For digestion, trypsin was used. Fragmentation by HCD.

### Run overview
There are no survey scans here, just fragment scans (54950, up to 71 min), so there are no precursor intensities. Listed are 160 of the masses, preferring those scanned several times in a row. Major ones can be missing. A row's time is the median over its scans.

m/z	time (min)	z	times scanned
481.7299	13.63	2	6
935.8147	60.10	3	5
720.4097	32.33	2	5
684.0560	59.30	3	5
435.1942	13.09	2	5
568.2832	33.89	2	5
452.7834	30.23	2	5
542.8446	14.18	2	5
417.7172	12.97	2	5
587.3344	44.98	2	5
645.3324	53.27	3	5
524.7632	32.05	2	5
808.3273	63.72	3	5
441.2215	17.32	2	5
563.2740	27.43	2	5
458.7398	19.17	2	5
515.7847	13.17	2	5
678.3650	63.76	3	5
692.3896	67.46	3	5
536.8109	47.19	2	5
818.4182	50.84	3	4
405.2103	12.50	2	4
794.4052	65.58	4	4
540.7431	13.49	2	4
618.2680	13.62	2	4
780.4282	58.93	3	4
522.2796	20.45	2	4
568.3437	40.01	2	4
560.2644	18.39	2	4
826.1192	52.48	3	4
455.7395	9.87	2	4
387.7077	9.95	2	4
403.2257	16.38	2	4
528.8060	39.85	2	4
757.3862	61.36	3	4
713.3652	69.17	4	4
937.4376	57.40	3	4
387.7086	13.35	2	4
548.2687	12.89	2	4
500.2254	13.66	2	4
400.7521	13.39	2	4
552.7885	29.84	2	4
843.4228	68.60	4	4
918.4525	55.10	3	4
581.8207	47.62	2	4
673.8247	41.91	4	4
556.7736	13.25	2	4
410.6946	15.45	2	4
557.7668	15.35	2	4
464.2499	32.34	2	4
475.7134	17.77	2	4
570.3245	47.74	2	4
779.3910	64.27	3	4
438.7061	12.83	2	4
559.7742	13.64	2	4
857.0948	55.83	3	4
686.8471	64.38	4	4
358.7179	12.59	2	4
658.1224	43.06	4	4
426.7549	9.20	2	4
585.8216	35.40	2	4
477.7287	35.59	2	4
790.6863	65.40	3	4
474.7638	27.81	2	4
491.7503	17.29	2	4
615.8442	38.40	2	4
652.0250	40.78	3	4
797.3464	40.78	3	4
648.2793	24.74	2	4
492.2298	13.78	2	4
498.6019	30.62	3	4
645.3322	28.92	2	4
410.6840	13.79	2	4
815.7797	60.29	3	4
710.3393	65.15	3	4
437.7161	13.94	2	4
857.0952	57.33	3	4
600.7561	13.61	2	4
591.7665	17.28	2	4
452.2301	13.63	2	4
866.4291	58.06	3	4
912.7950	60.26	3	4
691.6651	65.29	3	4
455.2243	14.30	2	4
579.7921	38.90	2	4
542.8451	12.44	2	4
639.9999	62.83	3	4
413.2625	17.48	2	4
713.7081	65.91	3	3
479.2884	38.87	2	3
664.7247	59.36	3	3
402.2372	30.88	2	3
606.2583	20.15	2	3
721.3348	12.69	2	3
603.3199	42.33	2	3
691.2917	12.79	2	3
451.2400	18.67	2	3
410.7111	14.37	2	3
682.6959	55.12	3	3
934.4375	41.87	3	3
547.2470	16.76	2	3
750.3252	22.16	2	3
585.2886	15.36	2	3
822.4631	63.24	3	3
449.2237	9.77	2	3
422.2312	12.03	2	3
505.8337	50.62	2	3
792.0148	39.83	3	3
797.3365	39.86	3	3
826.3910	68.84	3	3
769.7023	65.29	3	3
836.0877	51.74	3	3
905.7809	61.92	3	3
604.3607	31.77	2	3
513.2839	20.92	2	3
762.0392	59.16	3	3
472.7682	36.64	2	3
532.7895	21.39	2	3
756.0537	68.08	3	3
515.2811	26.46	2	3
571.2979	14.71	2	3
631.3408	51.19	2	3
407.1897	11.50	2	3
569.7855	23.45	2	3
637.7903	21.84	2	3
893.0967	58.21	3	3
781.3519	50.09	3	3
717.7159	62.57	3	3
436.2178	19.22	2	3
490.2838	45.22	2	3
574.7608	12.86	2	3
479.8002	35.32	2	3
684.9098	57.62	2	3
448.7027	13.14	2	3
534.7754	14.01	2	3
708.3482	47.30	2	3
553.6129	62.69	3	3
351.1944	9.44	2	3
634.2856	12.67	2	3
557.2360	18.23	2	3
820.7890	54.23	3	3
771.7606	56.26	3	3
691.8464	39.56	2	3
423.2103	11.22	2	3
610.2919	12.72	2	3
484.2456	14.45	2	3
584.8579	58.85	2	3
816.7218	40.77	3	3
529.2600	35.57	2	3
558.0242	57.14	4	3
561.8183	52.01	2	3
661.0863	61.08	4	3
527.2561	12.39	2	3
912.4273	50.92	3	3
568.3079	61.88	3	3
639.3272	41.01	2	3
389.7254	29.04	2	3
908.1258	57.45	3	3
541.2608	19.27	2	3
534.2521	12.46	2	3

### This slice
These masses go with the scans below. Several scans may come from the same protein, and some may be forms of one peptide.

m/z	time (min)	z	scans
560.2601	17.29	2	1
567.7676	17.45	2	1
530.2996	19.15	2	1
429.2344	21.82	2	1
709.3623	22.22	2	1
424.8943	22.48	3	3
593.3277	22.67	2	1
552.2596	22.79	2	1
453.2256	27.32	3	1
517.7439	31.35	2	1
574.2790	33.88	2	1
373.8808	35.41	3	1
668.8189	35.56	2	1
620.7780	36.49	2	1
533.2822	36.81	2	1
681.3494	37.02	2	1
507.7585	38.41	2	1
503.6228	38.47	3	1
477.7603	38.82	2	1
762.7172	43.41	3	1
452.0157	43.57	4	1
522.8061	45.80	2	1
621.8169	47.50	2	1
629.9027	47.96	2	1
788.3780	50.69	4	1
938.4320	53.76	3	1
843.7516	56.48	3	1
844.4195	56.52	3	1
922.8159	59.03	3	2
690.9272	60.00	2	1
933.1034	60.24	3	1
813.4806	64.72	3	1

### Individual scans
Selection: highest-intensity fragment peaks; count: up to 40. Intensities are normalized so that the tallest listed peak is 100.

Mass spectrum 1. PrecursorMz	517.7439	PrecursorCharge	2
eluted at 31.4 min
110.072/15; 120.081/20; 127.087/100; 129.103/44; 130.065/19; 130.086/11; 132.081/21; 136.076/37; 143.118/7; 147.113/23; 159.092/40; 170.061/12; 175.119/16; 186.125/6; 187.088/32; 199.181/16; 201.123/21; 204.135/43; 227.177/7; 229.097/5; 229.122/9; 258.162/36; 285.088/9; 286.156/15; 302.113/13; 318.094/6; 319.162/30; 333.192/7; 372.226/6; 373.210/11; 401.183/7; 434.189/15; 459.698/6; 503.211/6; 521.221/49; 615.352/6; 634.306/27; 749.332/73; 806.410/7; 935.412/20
Interpreted peaks:
147.113 → y1
204.135 → y2
319.162 → y3
434.189 → y4
521.221 → y5
634.306 → y6
749.332 → y7
935.412 → y8
286.156 → b2
401.183 → b3
129.103 → y1-H2O
130.086 → y1-NH3
186.125 → y2-H2O
503.211 → y5-H2O
459.698 → y8-NH3(2+)
258.162 → a2
201.123 → internal IS
302.113 → internal WD
318.094 → internal SDD
159.092 → Imm-W
Top candidate: VWDISDDGK - 0.99

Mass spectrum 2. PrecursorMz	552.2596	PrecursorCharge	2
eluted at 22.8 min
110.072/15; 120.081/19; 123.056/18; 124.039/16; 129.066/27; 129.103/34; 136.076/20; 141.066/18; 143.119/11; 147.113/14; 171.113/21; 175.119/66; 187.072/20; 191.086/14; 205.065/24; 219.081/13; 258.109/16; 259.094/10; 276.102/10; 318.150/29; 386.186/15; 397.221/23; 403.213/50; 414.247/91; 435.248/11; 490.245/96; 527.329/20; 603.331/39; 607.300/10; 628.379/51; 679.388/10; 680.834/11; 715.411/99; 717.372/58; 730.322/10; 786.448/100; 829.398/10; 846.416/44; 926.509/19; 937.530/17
Interpreted peaks:
175.119 → y1
403.213 → y3
490.245 → y4
603.331 → y5
717.372 → y6
846.416 → y7
129.066 → b2
258.109 → b3
386.186 → y3-NH3
Top candidate: AGEENLSPMR - 0.99
Likely interfering peptide: LGM(+15.99)ASTIPAAR, charge 2, m/z 552.30; its peaks: b2 171.113, b3 318.150, y4 414.247, y5 527.329, y6 628.379, y7 715.411, y8 786.448

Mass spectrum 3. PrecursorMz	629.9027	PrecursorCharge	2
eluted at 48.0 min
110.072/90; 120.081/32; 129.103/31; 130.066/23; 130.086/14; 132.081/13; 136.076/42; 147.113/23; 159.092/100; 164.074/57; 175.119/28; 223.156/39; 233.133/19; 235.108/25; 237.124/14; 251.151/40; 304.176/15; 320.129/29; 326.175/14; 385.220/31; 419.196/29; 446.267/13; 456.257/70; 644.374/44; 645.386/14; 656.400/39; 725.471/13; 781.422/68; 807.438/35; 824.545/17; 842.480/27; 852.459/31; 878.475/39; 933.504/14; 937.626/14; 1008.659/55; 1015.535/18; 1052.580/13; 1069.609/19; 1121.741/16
Interpreted peaks:
175.119 → y1
725.471 → y7
824.545 → y8
937.626 → y9
1008.659 → y10
1121.741 → y11
251.151 → b2
304.176 → b3-H2O
223.156 → a2
110.072 → Imm-H
Top candidate: HLAIVLVGLPAR - 0.99

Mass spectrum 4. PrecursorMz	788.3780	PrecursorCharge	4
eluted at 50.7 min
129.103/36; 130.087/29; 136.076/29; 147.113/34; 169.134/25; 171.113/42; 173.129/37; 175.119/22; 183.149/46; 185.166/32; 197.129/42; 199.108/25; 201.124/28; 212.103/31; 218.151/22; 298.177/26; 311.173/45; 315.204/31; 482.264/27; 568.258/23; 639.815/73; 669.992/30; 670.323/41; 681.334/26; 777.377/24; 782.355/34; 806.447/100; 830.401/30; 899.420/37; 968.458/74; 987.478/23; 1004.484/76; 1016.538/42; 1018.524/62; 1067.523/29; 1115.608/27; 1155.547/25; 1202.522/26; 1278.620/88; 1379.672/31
Interpreted peaks:
147.113 → y1
218.151 → y2
482.264 → y4
298.177 → y5(2+)
806.447 → y7
1018.524 → y9
777.377 → y14(2+)
899.420 → y16(2+)
1004.484 → y18(2+)
669.992 → y18(3+)
171.113 → b2
782.355 → b23(3+)
129.103 → y1-H2O
130.087 → y1-NH3
201.124 → y2-NH3
311.173 → b4-H2O
212.103 → internal PN
136.076 → Imm-Y
670.323 → y18(3+) M+1
Top candidate: LGASLESIAN(+0.98)GEPLEDFGHGHPDPNLTYAK - 0.75

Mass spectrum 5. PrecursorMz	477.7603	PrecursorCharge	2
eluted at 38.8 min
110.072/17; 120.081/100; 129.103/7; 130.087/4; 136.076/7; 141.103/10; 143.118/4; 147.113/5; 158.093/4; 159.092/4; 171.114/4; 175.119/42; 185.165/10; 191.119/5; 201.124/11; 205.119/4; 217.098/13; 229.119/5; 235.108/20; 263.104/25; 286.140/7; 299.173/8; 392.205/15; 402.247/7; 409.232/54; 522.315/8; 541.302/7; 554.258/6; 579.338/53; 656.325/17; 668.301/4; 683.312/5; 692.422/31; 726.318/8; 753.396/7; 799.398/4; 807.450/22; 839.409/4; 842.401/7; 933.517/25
Interpreted peaks:
175.119 → y1
409.232 → y3
522.315 → y4
579.338 → y5
692.422 → y6
807.450 → y7
263.104 → b2
158.093 → y1-NH3
392.205 → y3-NH3
235.108 → a2
143.118 → internal LG-CO
171.114 → internal LG
201.124 → internal DL-CO
229.119 → internal DL
286.140 → internal DLG
110.072 → Imm-H
120.081 → Imm-F
Top candidate: FDLGLPHR - 0.99

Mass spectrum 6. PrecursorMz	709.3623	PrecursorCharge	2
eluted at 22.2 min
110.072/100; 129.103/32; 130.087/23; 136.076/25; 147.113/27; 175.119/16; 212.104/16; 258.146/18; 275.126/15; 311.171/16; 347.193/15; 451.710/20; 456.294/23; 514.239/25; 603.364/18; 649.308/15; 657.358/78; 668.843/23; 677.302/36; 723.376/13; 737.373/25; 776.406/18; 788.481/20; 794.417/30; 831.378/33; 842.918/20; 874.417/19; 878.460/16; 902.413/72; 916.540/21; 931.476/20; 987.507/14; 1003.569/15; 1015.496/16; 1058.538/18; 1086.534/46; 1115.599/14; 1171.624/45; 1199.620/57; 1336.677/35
Interpreted peaks:
175.119 → y1
456.294 → y4
603.364 → y5
788.481 → y7
916.540 → y9
1003.569 → y10
Top candidate: GDQNSGAGKFPAIR - 0.90

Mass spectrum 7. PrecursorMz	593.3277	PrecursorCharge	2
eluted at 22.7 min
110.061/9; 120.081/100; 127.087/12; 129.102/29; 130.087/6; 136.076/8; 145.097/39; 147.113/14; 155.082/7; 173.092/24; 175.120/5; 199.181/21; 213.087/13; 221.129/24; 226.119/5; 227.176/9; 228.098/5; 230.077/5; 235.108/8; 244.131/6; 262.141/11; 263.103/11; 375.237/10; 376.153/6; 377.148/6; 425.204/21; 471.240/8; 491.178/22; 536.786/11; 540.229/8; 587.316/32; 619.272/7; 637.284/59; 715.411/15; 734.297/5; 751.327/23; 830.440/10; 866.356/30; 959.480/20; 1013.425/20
Interpreted peaks:
175.120 → y1
375.237 → y3
587.316 → y5
715.411 → y6
830.440 → y7
959.480 → y8
536.786 → y9(2+)
227.176 → b2
199.181 → a2
Top candidate: ILEDKPDLSR - 0.99
Likely interfering peptide: ATFDNPDYDK, charge 2, m/z 593.26; its peaks: y1 147.113, b2 173.092, y2 262.141, y3 425.204, y4 540.229, y5 637.284, y6 751.327, y7 866.356, y8 1013.425

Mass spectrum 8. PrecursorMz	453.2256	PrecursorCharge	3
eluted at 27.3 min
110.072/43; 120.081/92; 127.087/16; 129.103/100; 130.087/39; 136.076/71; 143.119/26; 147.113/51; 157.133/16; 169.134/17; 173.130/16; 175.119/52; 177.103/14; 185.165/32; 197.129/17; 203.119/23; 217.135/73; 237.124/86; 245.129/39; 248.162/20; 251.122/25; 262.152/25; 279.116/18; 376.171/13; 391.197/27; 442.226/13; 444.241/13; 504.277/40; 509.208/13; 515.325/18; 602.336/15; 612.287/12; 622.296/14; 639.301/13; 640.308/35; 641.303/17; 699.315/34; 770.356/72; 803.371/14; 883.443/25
Interpreted peaks:
175.119 → y1
612.287 → y5
699.315 → y6
770.356 → y7
883.443 → y8
442.226 → y8(2+)
197.129 → b2
169.134 → a2
376.171 → internal PFM
110.072 → Imm-H
120.081 → Imm-F
Top candidate: VPFMIASGNHER - 0.99

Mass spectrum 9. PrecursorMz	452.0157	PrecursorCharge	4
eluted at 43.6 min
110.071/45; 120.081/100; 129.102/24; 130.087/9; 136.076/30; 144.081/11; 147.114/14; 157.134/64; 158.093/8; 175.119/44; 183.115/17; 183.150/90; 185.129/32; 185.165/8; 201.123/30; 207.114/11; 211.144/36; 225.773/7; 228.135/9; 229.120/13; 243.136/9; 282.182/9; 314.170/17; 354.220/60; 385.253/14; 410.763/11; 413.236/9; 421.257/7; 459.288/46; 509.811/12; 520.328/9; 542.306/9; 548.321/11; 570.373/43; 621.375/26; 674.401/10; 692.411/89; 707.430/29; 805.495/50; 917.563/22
Interpreted peaks:
175.119 → y1
385.253 → y3
570.373 → y5
707.430 → y6
354.220 → y6(2+)
410.763 → y7(2+)
917.563 → y8
459.288 → y8(2+)
509.811 → y9(2+)
185.129 → b2
314.170 → b3
413.236 → b4
158.093 → y1-NH3
157.134 → a2
183.150 → internal PL-CO
201.123 → internal EV-CO
211.144 → internal PL
228.135 → internal LN
229.120 → internal EV
243.136 → internal LE
110.071 → Imm-H
120.081 → Imm-F
Top candidate: ALEVLNFTPLHGKPIR - 0.99

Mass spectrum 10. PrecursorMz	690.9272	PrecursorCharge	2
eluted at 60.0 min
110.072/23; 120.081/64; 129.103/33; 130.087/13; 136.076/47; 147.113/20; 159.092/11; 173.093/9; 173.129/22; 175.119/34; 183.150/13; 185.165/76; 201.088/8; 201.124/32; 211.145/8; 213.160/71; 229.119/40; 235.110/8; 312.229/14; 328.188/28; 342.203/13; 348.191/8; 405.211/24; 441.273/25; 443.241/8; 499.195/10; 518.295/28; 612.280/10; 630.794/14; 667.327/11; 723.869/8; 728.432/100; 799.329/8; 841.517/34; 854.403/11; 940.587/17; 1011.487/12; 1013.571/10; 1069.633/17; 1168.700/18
Interpreted peaks:
147.113 → y1
348.191 → y4
405.211 → y5
518.295 → y6
728.432 → y8
841.517 → y9
940.587 → y10
1069.633 → y11
1168.700 → y12
213.160 → b2
312.229 → b3
441.273 → b4
129.103 → y1-H2O
130.087 → y1-NH3
185.165 → a2
183.150 → internal LP-CO
201.124 → internal VE-CO
211.145 → internal LP
229.119 → internal VE
328.188 → internal VEV
342.203 → internal IVE
Top candidate: VIVEVLPILGGSGK - 0.99

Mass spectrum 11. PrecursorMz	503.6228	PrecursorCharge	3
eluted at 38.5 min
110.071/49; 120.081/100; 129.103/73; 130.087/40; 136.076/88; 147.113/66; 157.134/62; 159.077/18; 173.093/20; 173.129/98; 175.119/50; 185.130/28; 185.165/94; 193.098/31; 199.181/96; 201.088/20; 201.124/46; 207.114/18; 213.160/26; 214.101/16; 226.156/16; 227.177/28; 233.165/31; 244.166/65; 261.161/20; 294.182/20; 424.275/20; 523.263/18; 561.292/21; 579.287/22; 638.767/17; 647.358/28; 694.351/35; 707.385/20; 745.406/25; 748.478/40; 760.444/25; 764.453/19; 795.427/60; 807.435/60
Interpreted peaks:
147.113 → y1
244.166 → y2
647.358 → y6
760.444 → y7
227.177 → b2
129.103 → y1-H2O
130.087 → y1-NH3
226.156 → y2-H2O
199.181 → a2
110.071 → Imm-H
120.081 → Imm-F
Top candidate: LIAISNHIAFANPK - 0.90

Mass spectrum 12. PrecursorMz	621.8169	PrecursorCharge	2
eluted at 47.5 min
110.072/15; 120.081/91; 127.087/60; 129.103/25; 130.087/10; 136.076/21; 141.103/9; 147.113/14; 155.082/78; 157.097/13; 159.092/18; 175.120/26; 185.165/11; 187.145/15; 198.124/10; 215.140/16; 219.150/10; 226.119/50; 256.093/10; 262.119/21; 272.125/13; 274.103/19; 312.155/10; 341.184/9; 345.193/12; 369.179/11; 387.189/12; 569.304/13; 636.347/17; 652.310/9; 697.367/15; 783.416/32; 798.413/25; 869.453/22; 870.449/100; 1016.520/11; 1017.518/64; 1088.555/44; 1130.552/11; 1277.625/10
Interpreted peaks:
175.120 → y1
636.347 → y5
783.416 → y6
870.449 → y7
1017.518 → y8
1088.555 → y9
155.082 → b2
226.119 → b3
127.087 → a2
198.124 → a3
262.119 → internal FN
120.081 → Imm-F
136.076 → Imm-Y
Top candidate: GPAFSFNYIAR - 0.99
Likely interfering peptide: VGDTLVFNFATGAHDVAK, charge 3, m/z 621.32; its peaks: y1 147.113, b2 157.097, b3 272.125, y5 569.304, y7 697.367, y8 798.413, y9 869.453, y10 1016.520, y12 1277.625

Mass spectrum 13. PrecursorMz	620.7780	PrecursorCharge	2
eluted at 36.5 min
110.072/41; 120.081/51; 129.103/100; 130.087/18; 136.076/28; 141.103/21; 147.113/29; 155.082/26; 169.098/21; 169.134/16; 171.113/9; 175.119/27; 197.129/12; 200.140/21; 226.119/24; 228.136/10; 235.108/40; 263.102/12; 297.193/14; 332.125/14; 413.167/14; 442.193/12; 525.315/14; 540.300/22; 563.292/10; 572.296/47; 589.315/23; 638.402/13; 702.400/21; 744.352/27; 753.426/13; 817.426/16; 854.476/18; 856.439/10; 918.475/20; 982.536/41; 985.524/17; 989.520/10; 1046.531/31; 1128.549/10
Interpreted peaks:
147.113 → y1
744.352 → y6
263.102 → b2
129.103 → y1-H2O
130.087 → y1-NH3
332.125 → b3-H2O
235.108 → a2
120.081 → Imm-F
Top candidate: DFSFPNQEEK - 0.90

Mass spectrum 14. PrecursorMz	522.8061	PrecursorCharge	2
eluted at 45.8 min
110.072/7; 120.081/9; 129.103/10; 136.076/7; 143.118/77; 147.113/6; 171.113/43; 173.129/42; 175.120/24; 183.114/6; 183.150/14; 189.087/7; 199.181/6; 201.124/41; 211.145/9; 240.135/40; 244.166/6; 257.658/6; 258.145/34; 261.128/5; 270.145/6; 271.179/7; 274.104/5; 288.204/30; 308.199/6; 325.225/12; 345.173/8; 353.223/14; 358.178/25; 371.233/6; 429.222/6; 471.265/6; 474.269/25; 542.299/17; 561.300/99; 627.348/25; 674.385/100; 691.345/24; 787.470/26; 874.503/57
Interpreted peaks:
175.120 → y1
288.204 → y2
474.269 → y4
561.300 → y5
674.385 → y6
787.470 → y7
874.503 → y8
171.113 → b2
258.145 → b3
371.233 → b4
271.179 → y2-NH3
240.135 → b3-H2O
353.223 → b4-H2O
143.118 → a2
173.129 → internal LS-CO
183.114 → internal LS-H2O
201.124 → internal LS
274.104 → internal SGE
Top candidate: GLSLLSGELR - 0.99

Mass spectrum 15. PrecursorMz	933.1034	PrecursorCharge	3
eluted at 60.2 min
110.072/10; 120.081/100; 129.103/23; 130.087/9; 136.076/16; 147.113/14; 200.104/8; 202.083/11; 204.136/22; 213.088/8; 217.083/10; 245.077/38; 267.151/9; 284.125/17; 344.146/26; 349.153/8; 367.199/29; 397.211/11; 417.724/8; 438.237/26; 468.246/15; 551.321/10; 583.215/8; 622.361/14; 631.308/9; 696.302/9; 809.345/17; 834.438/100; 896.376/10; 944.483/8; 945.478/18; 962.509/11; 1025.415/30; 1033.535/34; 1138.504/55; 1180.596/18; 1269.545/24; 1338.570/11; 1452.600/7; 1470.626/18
Interpreted peaks:
147.113 → y1
204.136 → y2
367.199 → y3
438.237 → y4
551.321 → y5
622.361 → y6
834.438 → y8
417.724 → y8(2+)
962.509 → y9
1033.535 → y10
1180.596 → y11
245.077 → b2
344.146 → b3
896.376 → b8
1025.415 → b9
1138.504 → b10
1269.545 → b11
1470.626 → b13
809.345 → b14(2+)
129.103 → y1-H2O
130.087 → y1-NH3
944.483 → y9-H2O
945.478 → y9-NH3
1338.570 → b12-H2O
1452.600 → b13-H2O
217.083 → a2
200.104 → internal AQ
202.083 → internal SN
213.088 → internal PD
284.125 → internal PDA
349.153 → internal SNF
397.211 → internal PDAL
468.246 → internal PDALA
631.308 → internal PDALAY
110.072 → Imm-H
120.081 → Imm-F
136.076 → Imm-Y
Top candidate: DEVVSNHDELMSNFFAQPDALAYGK - 0.90

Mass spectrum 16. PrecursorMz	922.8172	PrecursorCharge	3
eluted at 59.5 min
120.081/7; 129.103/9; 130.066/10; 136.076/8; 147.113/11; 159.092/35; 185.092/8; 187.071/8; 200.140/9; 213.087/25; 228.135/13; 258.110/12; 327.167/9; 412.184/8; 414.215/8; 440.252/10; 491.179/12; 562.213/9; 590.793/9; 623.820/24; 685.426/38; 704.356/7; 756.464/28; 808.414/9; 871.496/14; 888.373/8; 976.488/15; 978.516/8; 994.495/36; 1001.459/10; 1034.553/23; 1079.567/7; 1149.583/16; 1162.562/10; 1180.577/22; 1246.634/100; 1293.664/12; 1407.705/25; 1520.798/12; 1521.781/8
Interpreted peaks:
147.113 → y1
685.426 → y6
756.464 → y7
871.496 → y8
1034.553 → y9
1149.583 → y10
1246.634 → y11
623.820 → y11(2+)
187.071 → b2
258.110 → b3
994.495 → b11
1180.577 → b12
590.793 → b12(2+)
1293.664 → b13
1407.705 → b14
704.356 → b14(2+)
1520.798 → b15
129.103 → y1-H2O
412.184 → b5-H2O
976.488 → b11-H2O
1162.562 → b12-H2O
185.092 → internal PD-CO
200.140 → internal LN-CO
213.087 → internal PD
228.135 → internal LN
327.167 → internal PTQ
414.215 → internal WLN
440.252 → internal PTQL
491.179 → internal PDYD
562.213 → internal PDYDA
136.076 → Imm-Y
159.092 → Imm-W
Top candidate: EGAATAVSHGLWLNIPDYDAPTQLVK - 0.90

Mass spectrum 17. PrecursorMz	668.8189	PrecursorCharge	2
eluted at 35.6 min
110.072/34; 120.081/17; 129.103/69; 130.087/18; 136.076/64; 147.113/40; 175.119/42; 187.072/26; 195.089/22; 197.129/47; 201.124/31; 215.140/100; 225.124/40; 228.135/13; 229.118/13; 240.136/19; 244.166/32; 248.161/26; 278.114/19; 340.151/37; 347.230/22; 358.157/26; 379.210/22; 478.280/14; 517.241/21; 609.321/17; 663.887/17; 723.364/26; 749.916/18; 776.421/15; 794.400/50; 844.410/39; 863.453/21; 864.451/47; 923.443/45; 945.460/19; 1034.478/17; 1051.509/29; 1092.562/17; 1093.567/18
Interpreted peaks:
175.119 → y1
379.210 → y3
478.280 → y4
609.321 → y5
723.364 → y6
794.400 → y7
923.443 → y8
1051.509 → y9
187.072 → b2
1034.478 → y9-NH3
120.081 → Imm-F
Top candidate: EGVQEANMVGFR - 0.99

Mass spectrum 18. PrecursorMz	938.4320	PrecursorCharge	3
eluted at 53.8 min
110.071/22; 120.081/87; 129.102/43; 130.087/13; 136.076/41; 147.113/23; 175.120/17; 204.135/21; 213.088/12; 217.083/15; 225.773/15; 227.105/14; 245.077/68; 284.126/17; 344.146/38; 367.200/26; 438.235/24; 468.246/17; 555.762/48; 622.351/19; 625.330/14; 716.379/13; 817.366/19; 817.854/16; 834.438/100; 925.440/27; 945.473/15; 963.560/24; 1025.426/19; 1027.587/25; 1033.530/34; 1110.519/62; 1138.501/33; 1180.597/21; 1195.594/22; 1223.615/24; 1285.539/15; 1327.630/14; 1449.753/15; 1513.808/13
Against scan 15, the neutral mass is about 15.99 Da heavier. The peaks in common include that scan's y1, y2, y3, y4, y6, y8, y10 and y11. Shifted by that mass: scan 15's b11 to 1285.539.
Interpreted peaks:
147.113 → y1
204.135 → y2
367.200 → y3
438.235 → y4
622.351 → y6
834.438 → y8
1033.530 → y10
1180.597 → y11
245.077 → b2
344.146 → b3
1025.426 → b9
1138.501 → b10
1285.539 → b11
129.102 → y1-H2O
130.087 → y1-NH3
945.473 → y9-NH3
217.083 → a2
213.088 → internal PD
284.126 → internal PDA
468.246 → internal PDALA
110.071 → Imm-H
120.081 → Imm-F
136.076 → Imm-Y
Top candidate: DEVVSNHDELM(+15.99)SNFFAQPDALAYGK - 0.99

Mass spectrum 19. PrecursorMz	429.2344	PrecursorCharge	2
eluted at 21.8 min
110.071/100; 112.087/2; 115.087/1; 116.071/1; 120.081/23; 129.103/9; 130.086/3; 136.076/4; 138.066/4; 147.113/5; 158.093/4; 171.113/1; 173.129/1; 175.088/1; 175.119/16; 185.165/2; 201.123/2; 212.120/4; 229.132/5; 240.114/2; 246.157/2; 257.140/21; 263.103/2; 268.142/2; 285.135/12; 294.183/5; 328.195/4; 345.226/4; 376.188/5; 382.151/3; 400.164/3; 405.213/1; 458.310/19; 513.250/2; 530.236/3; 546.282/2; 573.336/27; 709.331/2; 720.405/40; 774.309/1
Interpreted peaks:
175.119 → y1
246.157 → y2
345.226 → y3
458.310 → y4
573.336 → y5
720.405 → y6
285.135 → b2
400.164 → b3
513.250 → b4
158.093 → y1-NH3
229.132 → y2-NH3
328.195 → y3-NH3
382.151 → b3-H2O
257.140 → a2
171.113 → internal VA
263.103 → internal FD
376.188 → internal FDI
110.071 → Imm-H
112.087 → Imm-R-NH3
120.081 → Imm-F
Top candidate: HFDIVAR - 0.99

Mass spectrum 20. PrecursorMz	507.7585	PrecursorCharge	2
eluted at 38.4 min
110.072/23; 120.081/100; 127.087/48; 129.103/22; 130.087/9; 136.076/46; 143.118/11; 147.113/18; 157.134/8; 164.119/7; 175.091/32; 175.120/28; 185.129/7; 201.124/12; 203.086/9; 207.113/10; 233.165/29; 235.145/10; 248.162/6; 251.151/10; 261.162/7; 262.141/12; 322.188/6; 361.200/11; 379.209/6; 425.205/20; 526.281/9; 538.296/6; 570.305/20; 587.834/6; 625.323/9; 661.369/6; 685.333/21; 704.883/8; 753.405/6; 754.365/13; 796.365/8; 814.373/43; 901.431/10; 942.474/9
Interpreted peaks:
147.113 → y1
262.141 → y2
425.205 → y3
538.296 → y4
625.323 → y5
754.365 → y6
901.431 → y7
261.162 → b2
129.103 → y1-H2O
130.087 → y1-NH3
233.165 → a2
201.124 → internal SI
120.081 → Imm-F
136.076 → Imm-Y
Top candidate: LFESIYDK - 0.99

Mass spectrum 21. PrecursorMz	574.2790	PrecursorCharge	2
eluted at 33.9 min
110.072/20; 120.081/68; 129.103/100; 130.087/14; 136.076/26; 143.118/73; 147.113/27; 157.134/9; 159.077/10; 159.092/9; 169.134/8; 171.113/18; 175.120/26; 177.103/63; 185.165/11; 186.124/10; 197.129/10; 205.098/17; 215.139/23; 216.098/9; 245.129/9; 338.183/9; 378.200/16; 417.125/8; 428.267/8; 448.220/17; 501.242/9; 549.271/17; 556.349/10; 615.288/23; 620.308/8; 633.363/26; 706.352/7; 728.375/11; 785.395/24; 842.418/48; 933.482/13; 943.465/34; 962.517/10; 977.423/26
Interpreted peaks:
175.120 → y1
338.183 → y2
501.242 → y3
615.288 → y4
728.375 → y5
785.395 → y6
842.418 → y7
943.465 → y8
205.098 → b2
177.103 → a2
143.118 → internal GL-CO
159.077 → internal TG
171.113 → internal GL
216.098 → internal TGG
448.220 → internal GLNY
120.081 → Imm-F
136.076 → Imm-Y
Top candidate: GFTGGLNYYR - 0.98

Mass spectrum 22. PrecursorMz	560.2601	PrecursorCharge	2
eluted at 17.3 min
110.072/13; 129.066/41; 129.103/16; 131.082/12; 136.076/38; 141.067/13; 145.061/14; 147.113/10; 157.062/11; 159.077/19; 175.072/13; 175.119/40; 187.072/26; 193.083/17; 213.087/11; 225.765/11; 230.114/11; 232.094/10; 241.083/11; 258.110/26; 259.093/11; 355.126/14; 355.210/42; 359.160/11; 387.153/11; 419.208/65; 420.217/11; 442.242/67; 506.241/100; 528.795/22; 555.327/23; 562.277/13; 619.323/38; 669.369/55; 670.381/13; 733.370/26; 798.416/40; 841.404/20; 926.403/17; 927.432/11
Relative to scan 2, the neutral mass is about 16.00 Da heavier. Recurring here: scan 2's b2, b3 and y1. Moved by the same mass: scan 2's y3 to 419.208, y4 to 506.241, y5 to 619.323, y6 to 733.370.
Interpreted peaks:
175.119 → y1
419.208 → y3
506.241 → y4
619.323 → y5
733.370 → y6
129.066 → b2
258.110 → b3
387.153 → b4
355.210 → y3-CH4SO
442.242 → y4-CH4SO
555.327 → y5-CH4SO
669.369 → y6-CH4SO
798.416 → y7-CH4SO
230.114 → a3
359.160 → a4
Top candidate: AGEENLSPM(+15.99)R - 0.99

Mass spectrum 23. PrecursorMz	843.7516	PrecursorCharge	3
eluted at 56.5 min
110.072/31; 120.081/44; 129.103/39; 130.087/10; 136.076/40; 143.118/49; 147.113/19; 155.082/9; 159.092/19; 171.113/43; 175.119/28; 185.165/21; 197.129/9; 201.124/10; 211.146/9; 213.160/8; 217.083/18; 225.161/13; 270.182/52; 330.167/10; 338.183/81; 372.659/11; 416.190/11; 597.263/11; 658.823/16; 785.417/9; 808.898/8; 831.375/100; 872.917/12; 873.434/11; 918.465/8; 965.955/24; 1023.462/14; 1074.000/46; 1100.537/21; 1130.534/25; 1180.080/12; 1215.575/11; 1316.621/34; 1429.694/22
Interpreted peaks:
175.119 → y1
338.183 → y2
597.263 → y5
831.375 → y7
416.190 → y7(2+)
1316.621 → y11
658.823 → y11(2+)
872.917 → y15(2+)
965.955 → y16(2+)
1023.462 → y17(2+)
1074.000 → y18(2+)
1130.534 → y19(2+)
1180.080 → y20(2+)
171.113 → b2
270.182 → b3
785.417 → b7
143.118 → a2
185.165 → internal LV-CO
213.160 → internal LV
217.083 → internal TD
330.167 → internal ITD
110.072 → Imm-H
136.076 → Imm-Y
159.092 → Imm-W
Top candidate: GLVITDWEALDRLTDPHGSDYR - 0.99

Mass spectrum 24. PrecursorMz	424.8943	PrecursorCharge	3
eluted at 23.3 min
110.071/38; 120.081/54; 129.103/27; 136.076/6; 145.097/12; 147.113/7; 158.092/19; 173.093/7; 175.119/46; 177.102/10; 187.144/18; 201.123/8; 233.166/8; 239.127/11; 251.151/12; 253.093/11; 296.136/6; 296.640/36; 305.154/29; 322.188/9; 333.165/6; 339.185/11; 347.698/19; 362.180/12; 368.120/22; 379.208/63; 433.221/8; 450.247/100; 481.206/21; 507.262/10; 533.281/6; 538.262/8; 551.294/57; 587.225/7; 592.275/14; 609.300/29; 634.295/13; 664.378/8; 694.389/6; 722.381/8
Interpreted peaks:
175.119 → y1
322.188 → y2
379.208 → y3
450.247 → y4
551.294 → y5
664.378 → y6
609.300 → b5
305.154 → b5(2+)
722.381 → b6
158.092 → y1-NH3
362.180 → y3-NH3
433.221 → y4-NH3
533.281 → y5-H2O
239.127 → b4-NH3(2+)
592.275 → b5-NH3
296.640 → b5-NH3(2+)
694.389 → a6
145.097 → internal TA-CO
173.093 → internal TA
251.151 → internal LH
253.093 → internal HD
368.120 → internal HDD
481.206 → internal LHDD
110.071 → Imm-H
120.081 → Imm-F
Top candidate: KLHDDLTAGFR - 0.99

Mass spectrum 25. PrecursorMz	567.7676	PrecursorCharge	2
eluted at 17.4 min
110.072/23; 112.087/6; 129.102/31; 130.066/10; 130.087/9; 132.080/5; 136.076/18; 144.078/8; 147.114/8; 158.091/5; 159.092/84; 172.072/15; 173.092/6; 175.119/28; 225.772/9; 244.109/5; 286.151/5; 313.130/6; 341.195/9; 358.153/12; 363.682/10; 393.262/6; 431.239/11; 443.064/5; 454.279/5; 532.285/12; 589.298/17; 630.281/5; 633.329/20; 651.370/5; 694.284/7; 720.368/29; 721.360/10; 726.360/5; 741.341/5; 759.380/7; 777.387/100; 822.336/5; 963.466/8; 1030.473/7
Interpreted peaks:
175.119 → y1
431.239 → y4
532.285 → y5
633.329 → y6
720.368 → y7
777.387 → y8
963.466 → y9
172.072 → b2
358.153 → b3
158.091 → y1-NH3
286.151 → y2-NH3
759.380 → y8-H2O
144.078 → a2
244.109 → internal GW
112.087 → Imm-R-NH3
159.092 → Imm-W
Top candidate: NGWGSTTGAQR - 0.99

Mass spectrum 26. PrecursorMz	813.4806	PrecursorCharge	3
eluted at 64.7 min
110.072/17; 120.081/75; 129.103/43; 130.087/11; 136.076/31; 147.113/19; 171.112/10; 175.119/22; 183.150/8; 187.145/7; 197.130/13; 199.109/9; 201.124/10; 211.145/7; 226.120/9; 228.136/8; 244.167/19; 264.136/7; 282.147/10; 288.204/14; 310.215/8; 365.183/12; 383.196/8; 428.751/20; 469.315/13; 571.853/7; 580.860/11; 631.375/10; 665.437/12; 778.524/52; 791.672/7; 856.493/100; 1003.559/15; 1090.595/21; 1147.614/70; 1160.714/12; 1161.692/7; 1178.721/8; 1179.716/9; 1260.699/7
Interpreted peaks:
175.119 → y1
288.204 → y2
631.375 → y5
856.493 → y7
428.751 → y7(2+)
1003.559 → y8
1090.595 → y9
1147.614 → y10
1260.699 → y11
469.315 → b4
665.437 → b6
778.524 → b7
1178.721 → b11
1160.714 → b11-H2O
1161.692 → b11-NH3
580.860 → b11-H2O(2+)
171.112 → internal IG
183.150 → internal LP-CO
197.130 → internal PV
199.109 → internal PT
211.145 → internal LP
226.120 → internal PQ
228.136 → internal LN
310.215 → internal LPV
120.081 → Imm-F
1179.716 → b11 M+1
Top candidate: KLNLPVLPTTTIGSFPQTLELR - 0.90

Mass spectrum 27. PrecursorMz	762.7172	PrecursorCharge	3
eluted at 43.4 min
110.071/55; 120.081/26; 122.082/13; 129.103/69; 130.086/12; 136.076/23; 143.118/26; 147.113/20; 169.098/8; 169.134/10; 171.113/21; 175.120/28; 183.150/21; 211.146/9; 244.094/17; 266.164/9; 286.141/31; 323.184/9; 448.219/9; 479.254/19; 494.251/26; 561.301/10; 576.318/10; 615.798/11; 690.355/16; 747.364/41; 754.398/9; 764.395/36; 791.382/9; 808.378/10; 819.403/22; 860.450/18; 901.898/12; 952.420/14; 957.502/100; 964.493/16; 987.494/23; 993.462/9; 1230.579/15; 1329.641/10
Interpreted peaks:
175.120 → y1
448.219 → y4
561.301 → y5
747.364 → y7
860.450 → y8
957.502 → y9
479.254 → y9(2+)
244.094 → b3
690.355 → b7
819.403 → b8
987.494 → b10
494.251 → b10(2+)
1230.579 → b12
615.798 → b12(2+)
1329.641 → b13
964.493 → y18-H2O(2+)
143.118 → internal LG-CO
169.098 → internal PA
171.113 → internal LG
183.150 → internal PL-CO
211.146 → internal PL
576.318 → internal PVLHE
110.071 → Imm-H
Top candidate: AGDPVLHEPAQDVPLGEIGSER - 0.99

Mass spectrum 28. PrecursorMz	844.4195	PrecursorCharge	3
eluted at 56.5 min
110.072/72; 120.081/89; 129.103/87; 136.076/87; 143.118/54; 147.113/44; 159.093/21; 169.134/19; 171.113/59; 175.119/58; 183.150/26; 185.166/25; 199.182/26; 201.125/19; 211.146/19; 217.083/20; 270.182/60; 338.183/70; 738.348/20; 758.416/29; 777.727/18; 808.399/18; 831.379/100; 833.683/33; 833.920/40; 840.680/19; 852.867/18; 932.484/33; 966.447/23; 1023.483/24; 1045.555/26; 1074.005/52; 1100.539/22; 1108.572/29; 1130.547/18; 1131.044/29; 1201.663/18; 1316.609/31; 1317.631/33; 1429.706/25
Interpreted peaks:
175.119 → y1
338.183 → y2
831.379 → y7
808.399 → y14(2+)
1023.483 → y17(2+)
1074.005 → y18(2+)
1130.547 → y19(2+)
171.113 → b2
270.182 → b3
143.118 → a2
217.083 → internal TD
110.072 → Imm-H
136.076 → Imm-Y
159.093 → Imm-W
1131.044 → y19(2+) M+1
Top candidate: GLVITDWEALDRLTDPHGSDYR as its M+2 isotope - 0.90

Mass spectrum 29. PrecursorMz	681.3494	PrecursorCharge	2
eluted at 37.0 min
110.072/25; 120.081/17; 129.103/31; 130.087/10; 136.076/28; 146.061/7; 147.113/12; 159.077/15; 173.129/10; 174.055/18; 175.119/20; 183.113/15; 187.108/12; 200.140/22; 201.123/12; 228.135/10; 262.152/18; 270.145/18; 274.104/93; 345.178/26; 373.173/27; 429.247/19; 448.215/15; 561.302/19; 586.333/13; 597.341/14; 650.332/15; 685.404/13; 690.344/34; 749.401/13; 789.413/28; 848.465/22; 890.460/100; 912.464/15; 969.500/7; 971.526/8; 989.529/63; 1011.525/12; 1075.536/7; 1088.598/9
Interpreted peaks:
175.119 → y1
262.152 → y2
448.215 → y4
561.302 → y5
690.344 → y6
789.413 → y7
890.460 → y8
989.529 → y9
1088.598 → y10
159.077 → b2
274.104 → b3
373.173 → b4
971.526 → y9-H2O
345.178 → a4
173.129 → internal VT-CO
183.113 → internal VT-H2O
201.123 → internal VT
Top candidate: TGDVVTVELGESR - 0.70; alternatively TGDVVTVEIGESR - 0.30
Leucine and isoleucine cannot be told apart here.

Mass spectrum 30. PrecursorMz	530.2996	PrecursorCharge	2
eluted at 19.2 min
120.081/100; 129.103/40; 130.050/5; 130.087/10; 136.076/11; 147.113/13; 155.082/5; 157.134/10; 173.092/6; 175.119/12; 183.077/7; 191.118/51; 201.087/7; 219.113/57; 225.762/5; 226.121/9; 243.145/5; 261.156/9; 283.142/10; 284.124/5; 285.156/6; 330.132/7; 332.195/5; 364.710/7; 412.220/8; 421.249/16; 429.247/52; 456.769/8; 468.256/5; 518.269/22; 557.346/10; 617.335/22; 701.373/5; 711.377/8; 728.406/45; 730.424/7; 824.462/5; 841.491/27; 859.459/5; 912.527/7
Interpreted peaks:
147.113 → y1
261.156 → y2
429.247 → y4
557.346 → y5
841.491 → y8
421.249 → y8(2+)
912.527 → y9
456.769 → y9(2+)
219.113 → b2
332.195 → b3
728.406 → b7
364.710 → b7(2+)
129.103 → y1-H2O
130.087 → y1-NH3
243.145 → y2-H2O
412.220 → y4-NH3
824.462 → y8-NH3
711.377 → b7-NH3
191.118 → a2
283.142 → internal PAN
285.156 → internal LGN
120.081 → Imm-F
Top candidate: FALGNKPANK - 0.99

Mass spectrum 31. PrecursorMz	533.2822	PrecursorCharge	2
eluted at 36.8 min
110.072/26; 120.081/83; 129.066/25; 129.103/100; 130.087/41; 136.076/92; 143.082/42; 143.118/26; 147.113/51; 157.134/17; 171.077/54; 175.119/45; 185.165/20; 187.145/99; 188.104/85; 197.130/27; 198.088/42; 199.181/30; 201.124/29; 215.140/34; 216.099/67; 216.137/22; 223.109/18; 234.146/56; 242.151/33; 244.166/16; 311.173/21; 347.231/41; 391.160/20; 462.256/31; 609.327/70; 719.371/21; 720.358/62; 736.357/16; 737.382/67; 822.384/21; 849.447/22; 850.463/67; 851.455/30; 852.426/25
Interpreted peaks:
147.113 → y1
234.146 → y2
347.231 → y3
462.256 → y4
609.327 → y5
737.382 → y6
850.463 → y7
216.099 → b2
129.103 → y1-H2O
130.087 → y1-NH3
216.137 → y2-H2O
719.371 → y6-H2O
720.358 → y6-NH3
198.088 → b2-H2O
311.173 → b3-H2O
188.104 → a2
187.145 → internal TL-CO
197.130 → internal TL-H2O
201.124 → internal LS
215.140 → internal TL
242.151 → internal LQ
391.160 → internal QFD
120.081 → Imm-F
Top candidate: NTLQFDLSK - 0.99

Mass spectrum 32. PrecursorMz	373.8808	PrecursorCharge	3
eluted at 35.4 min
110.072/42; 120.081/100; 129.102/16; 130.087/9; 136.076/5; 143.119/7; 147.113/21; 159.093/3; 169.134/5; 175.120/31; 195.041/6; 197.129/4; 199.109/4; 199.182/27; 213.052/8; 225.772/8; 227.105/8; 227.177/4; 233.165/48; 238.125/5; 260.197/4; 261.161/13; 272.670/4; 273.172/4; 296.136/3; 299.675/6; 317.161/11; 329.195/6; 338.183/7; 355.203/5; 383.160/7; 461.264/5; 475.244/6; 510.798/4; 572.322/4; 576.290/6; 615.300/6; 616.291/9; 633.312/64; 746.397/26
Interpreted peaks:
175.120 → y1
338.183 → y2
475.244 → y3
238.125 → y3(2+)
576.290 → y4
633.312 → y5
317.161 → y5(2+)
746.397 → y6
261.161 → b2
615.300 → y5-H2O
616.291 → y5-NH3
233.165 → a2
199.182 → internal LI-CO
227.177 → internal LI
296.136 → internal GTH
110.072 → Imm-H
120.081 → Imm-F
136.076 → Imm-Y
Top candidate: LFLIGTHYR - 0.99

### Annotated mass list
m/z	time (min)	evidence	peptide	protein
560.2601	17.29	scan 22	AGEENLSPM(+15.99)R	-
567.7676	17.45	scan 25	NGWGSTTGAQR	-
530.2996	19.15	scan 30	FALGNKPANK	-
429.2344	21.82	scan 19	HFDIVAR	-
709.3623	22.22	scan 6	GDQNSGAGKFPAIR	-
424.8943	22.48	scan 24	KLHDDLTAGFR	-
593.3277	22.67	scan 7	ILEDKPDLSR	-
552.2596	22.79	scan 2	AGEENLSPMR	-
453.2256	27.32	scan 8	VPFMIASGNHER	-
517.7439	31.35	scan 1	VWDISDDGK	-
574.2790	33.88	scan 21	GFTGGLNYYR	soluble epoxide hydrolase (A0A9R1JTK1)
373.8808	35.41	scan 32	LFLIGTHYR	-
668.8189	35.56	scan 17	EGVQEANMVGFR	-
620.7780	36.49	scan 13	DFSFPNQEEK	-
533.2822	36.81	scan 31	NTLQFDLSK	-
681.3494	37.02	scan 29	TGDVVTVELGESR (I or L uncertain)	-
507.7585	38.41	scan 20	LFESIYDK	-
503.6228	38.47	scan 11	LIAISNHIAFANPK	-
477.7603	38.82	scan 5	FDLGLPHR	-
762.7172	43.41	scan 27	AGDPVLHEPAQDVPLGEIGSER	-
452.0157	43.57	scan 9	ALEVLNFTPLHGKPIR	-
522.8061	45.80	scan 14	GLSLLSGELR	-
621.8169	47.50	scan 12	GPAFSFNYIAR	-
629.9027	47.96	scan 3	HLAIVLVGLPAR	-
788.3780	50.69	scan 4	LGASLESIAN(+0.98)GEPLEDFGHGHPDPNLTYAK (uncertain)	-
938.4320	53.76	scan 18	DEVVSNHDELM(+15.99)SNFFAQPDALAYGK	-
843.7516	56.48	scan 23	GLVITDWEALDRLTDPHGSDYR	-
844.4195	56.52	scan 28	GLVITDWEALDRLTDPHGSDYR as its M+2 isotope	-
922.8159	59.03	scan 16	EGAATAVSHGLWLNIPDYDAPTQLVK	-
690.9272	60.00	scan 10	VIVEVLPILGGSGK	-
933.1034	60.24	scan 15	DEVVSNHDELMSNFFAQPDALAYGK	-
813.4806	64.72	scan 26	KLNLPVLPTTTIGSFPQTLELR	-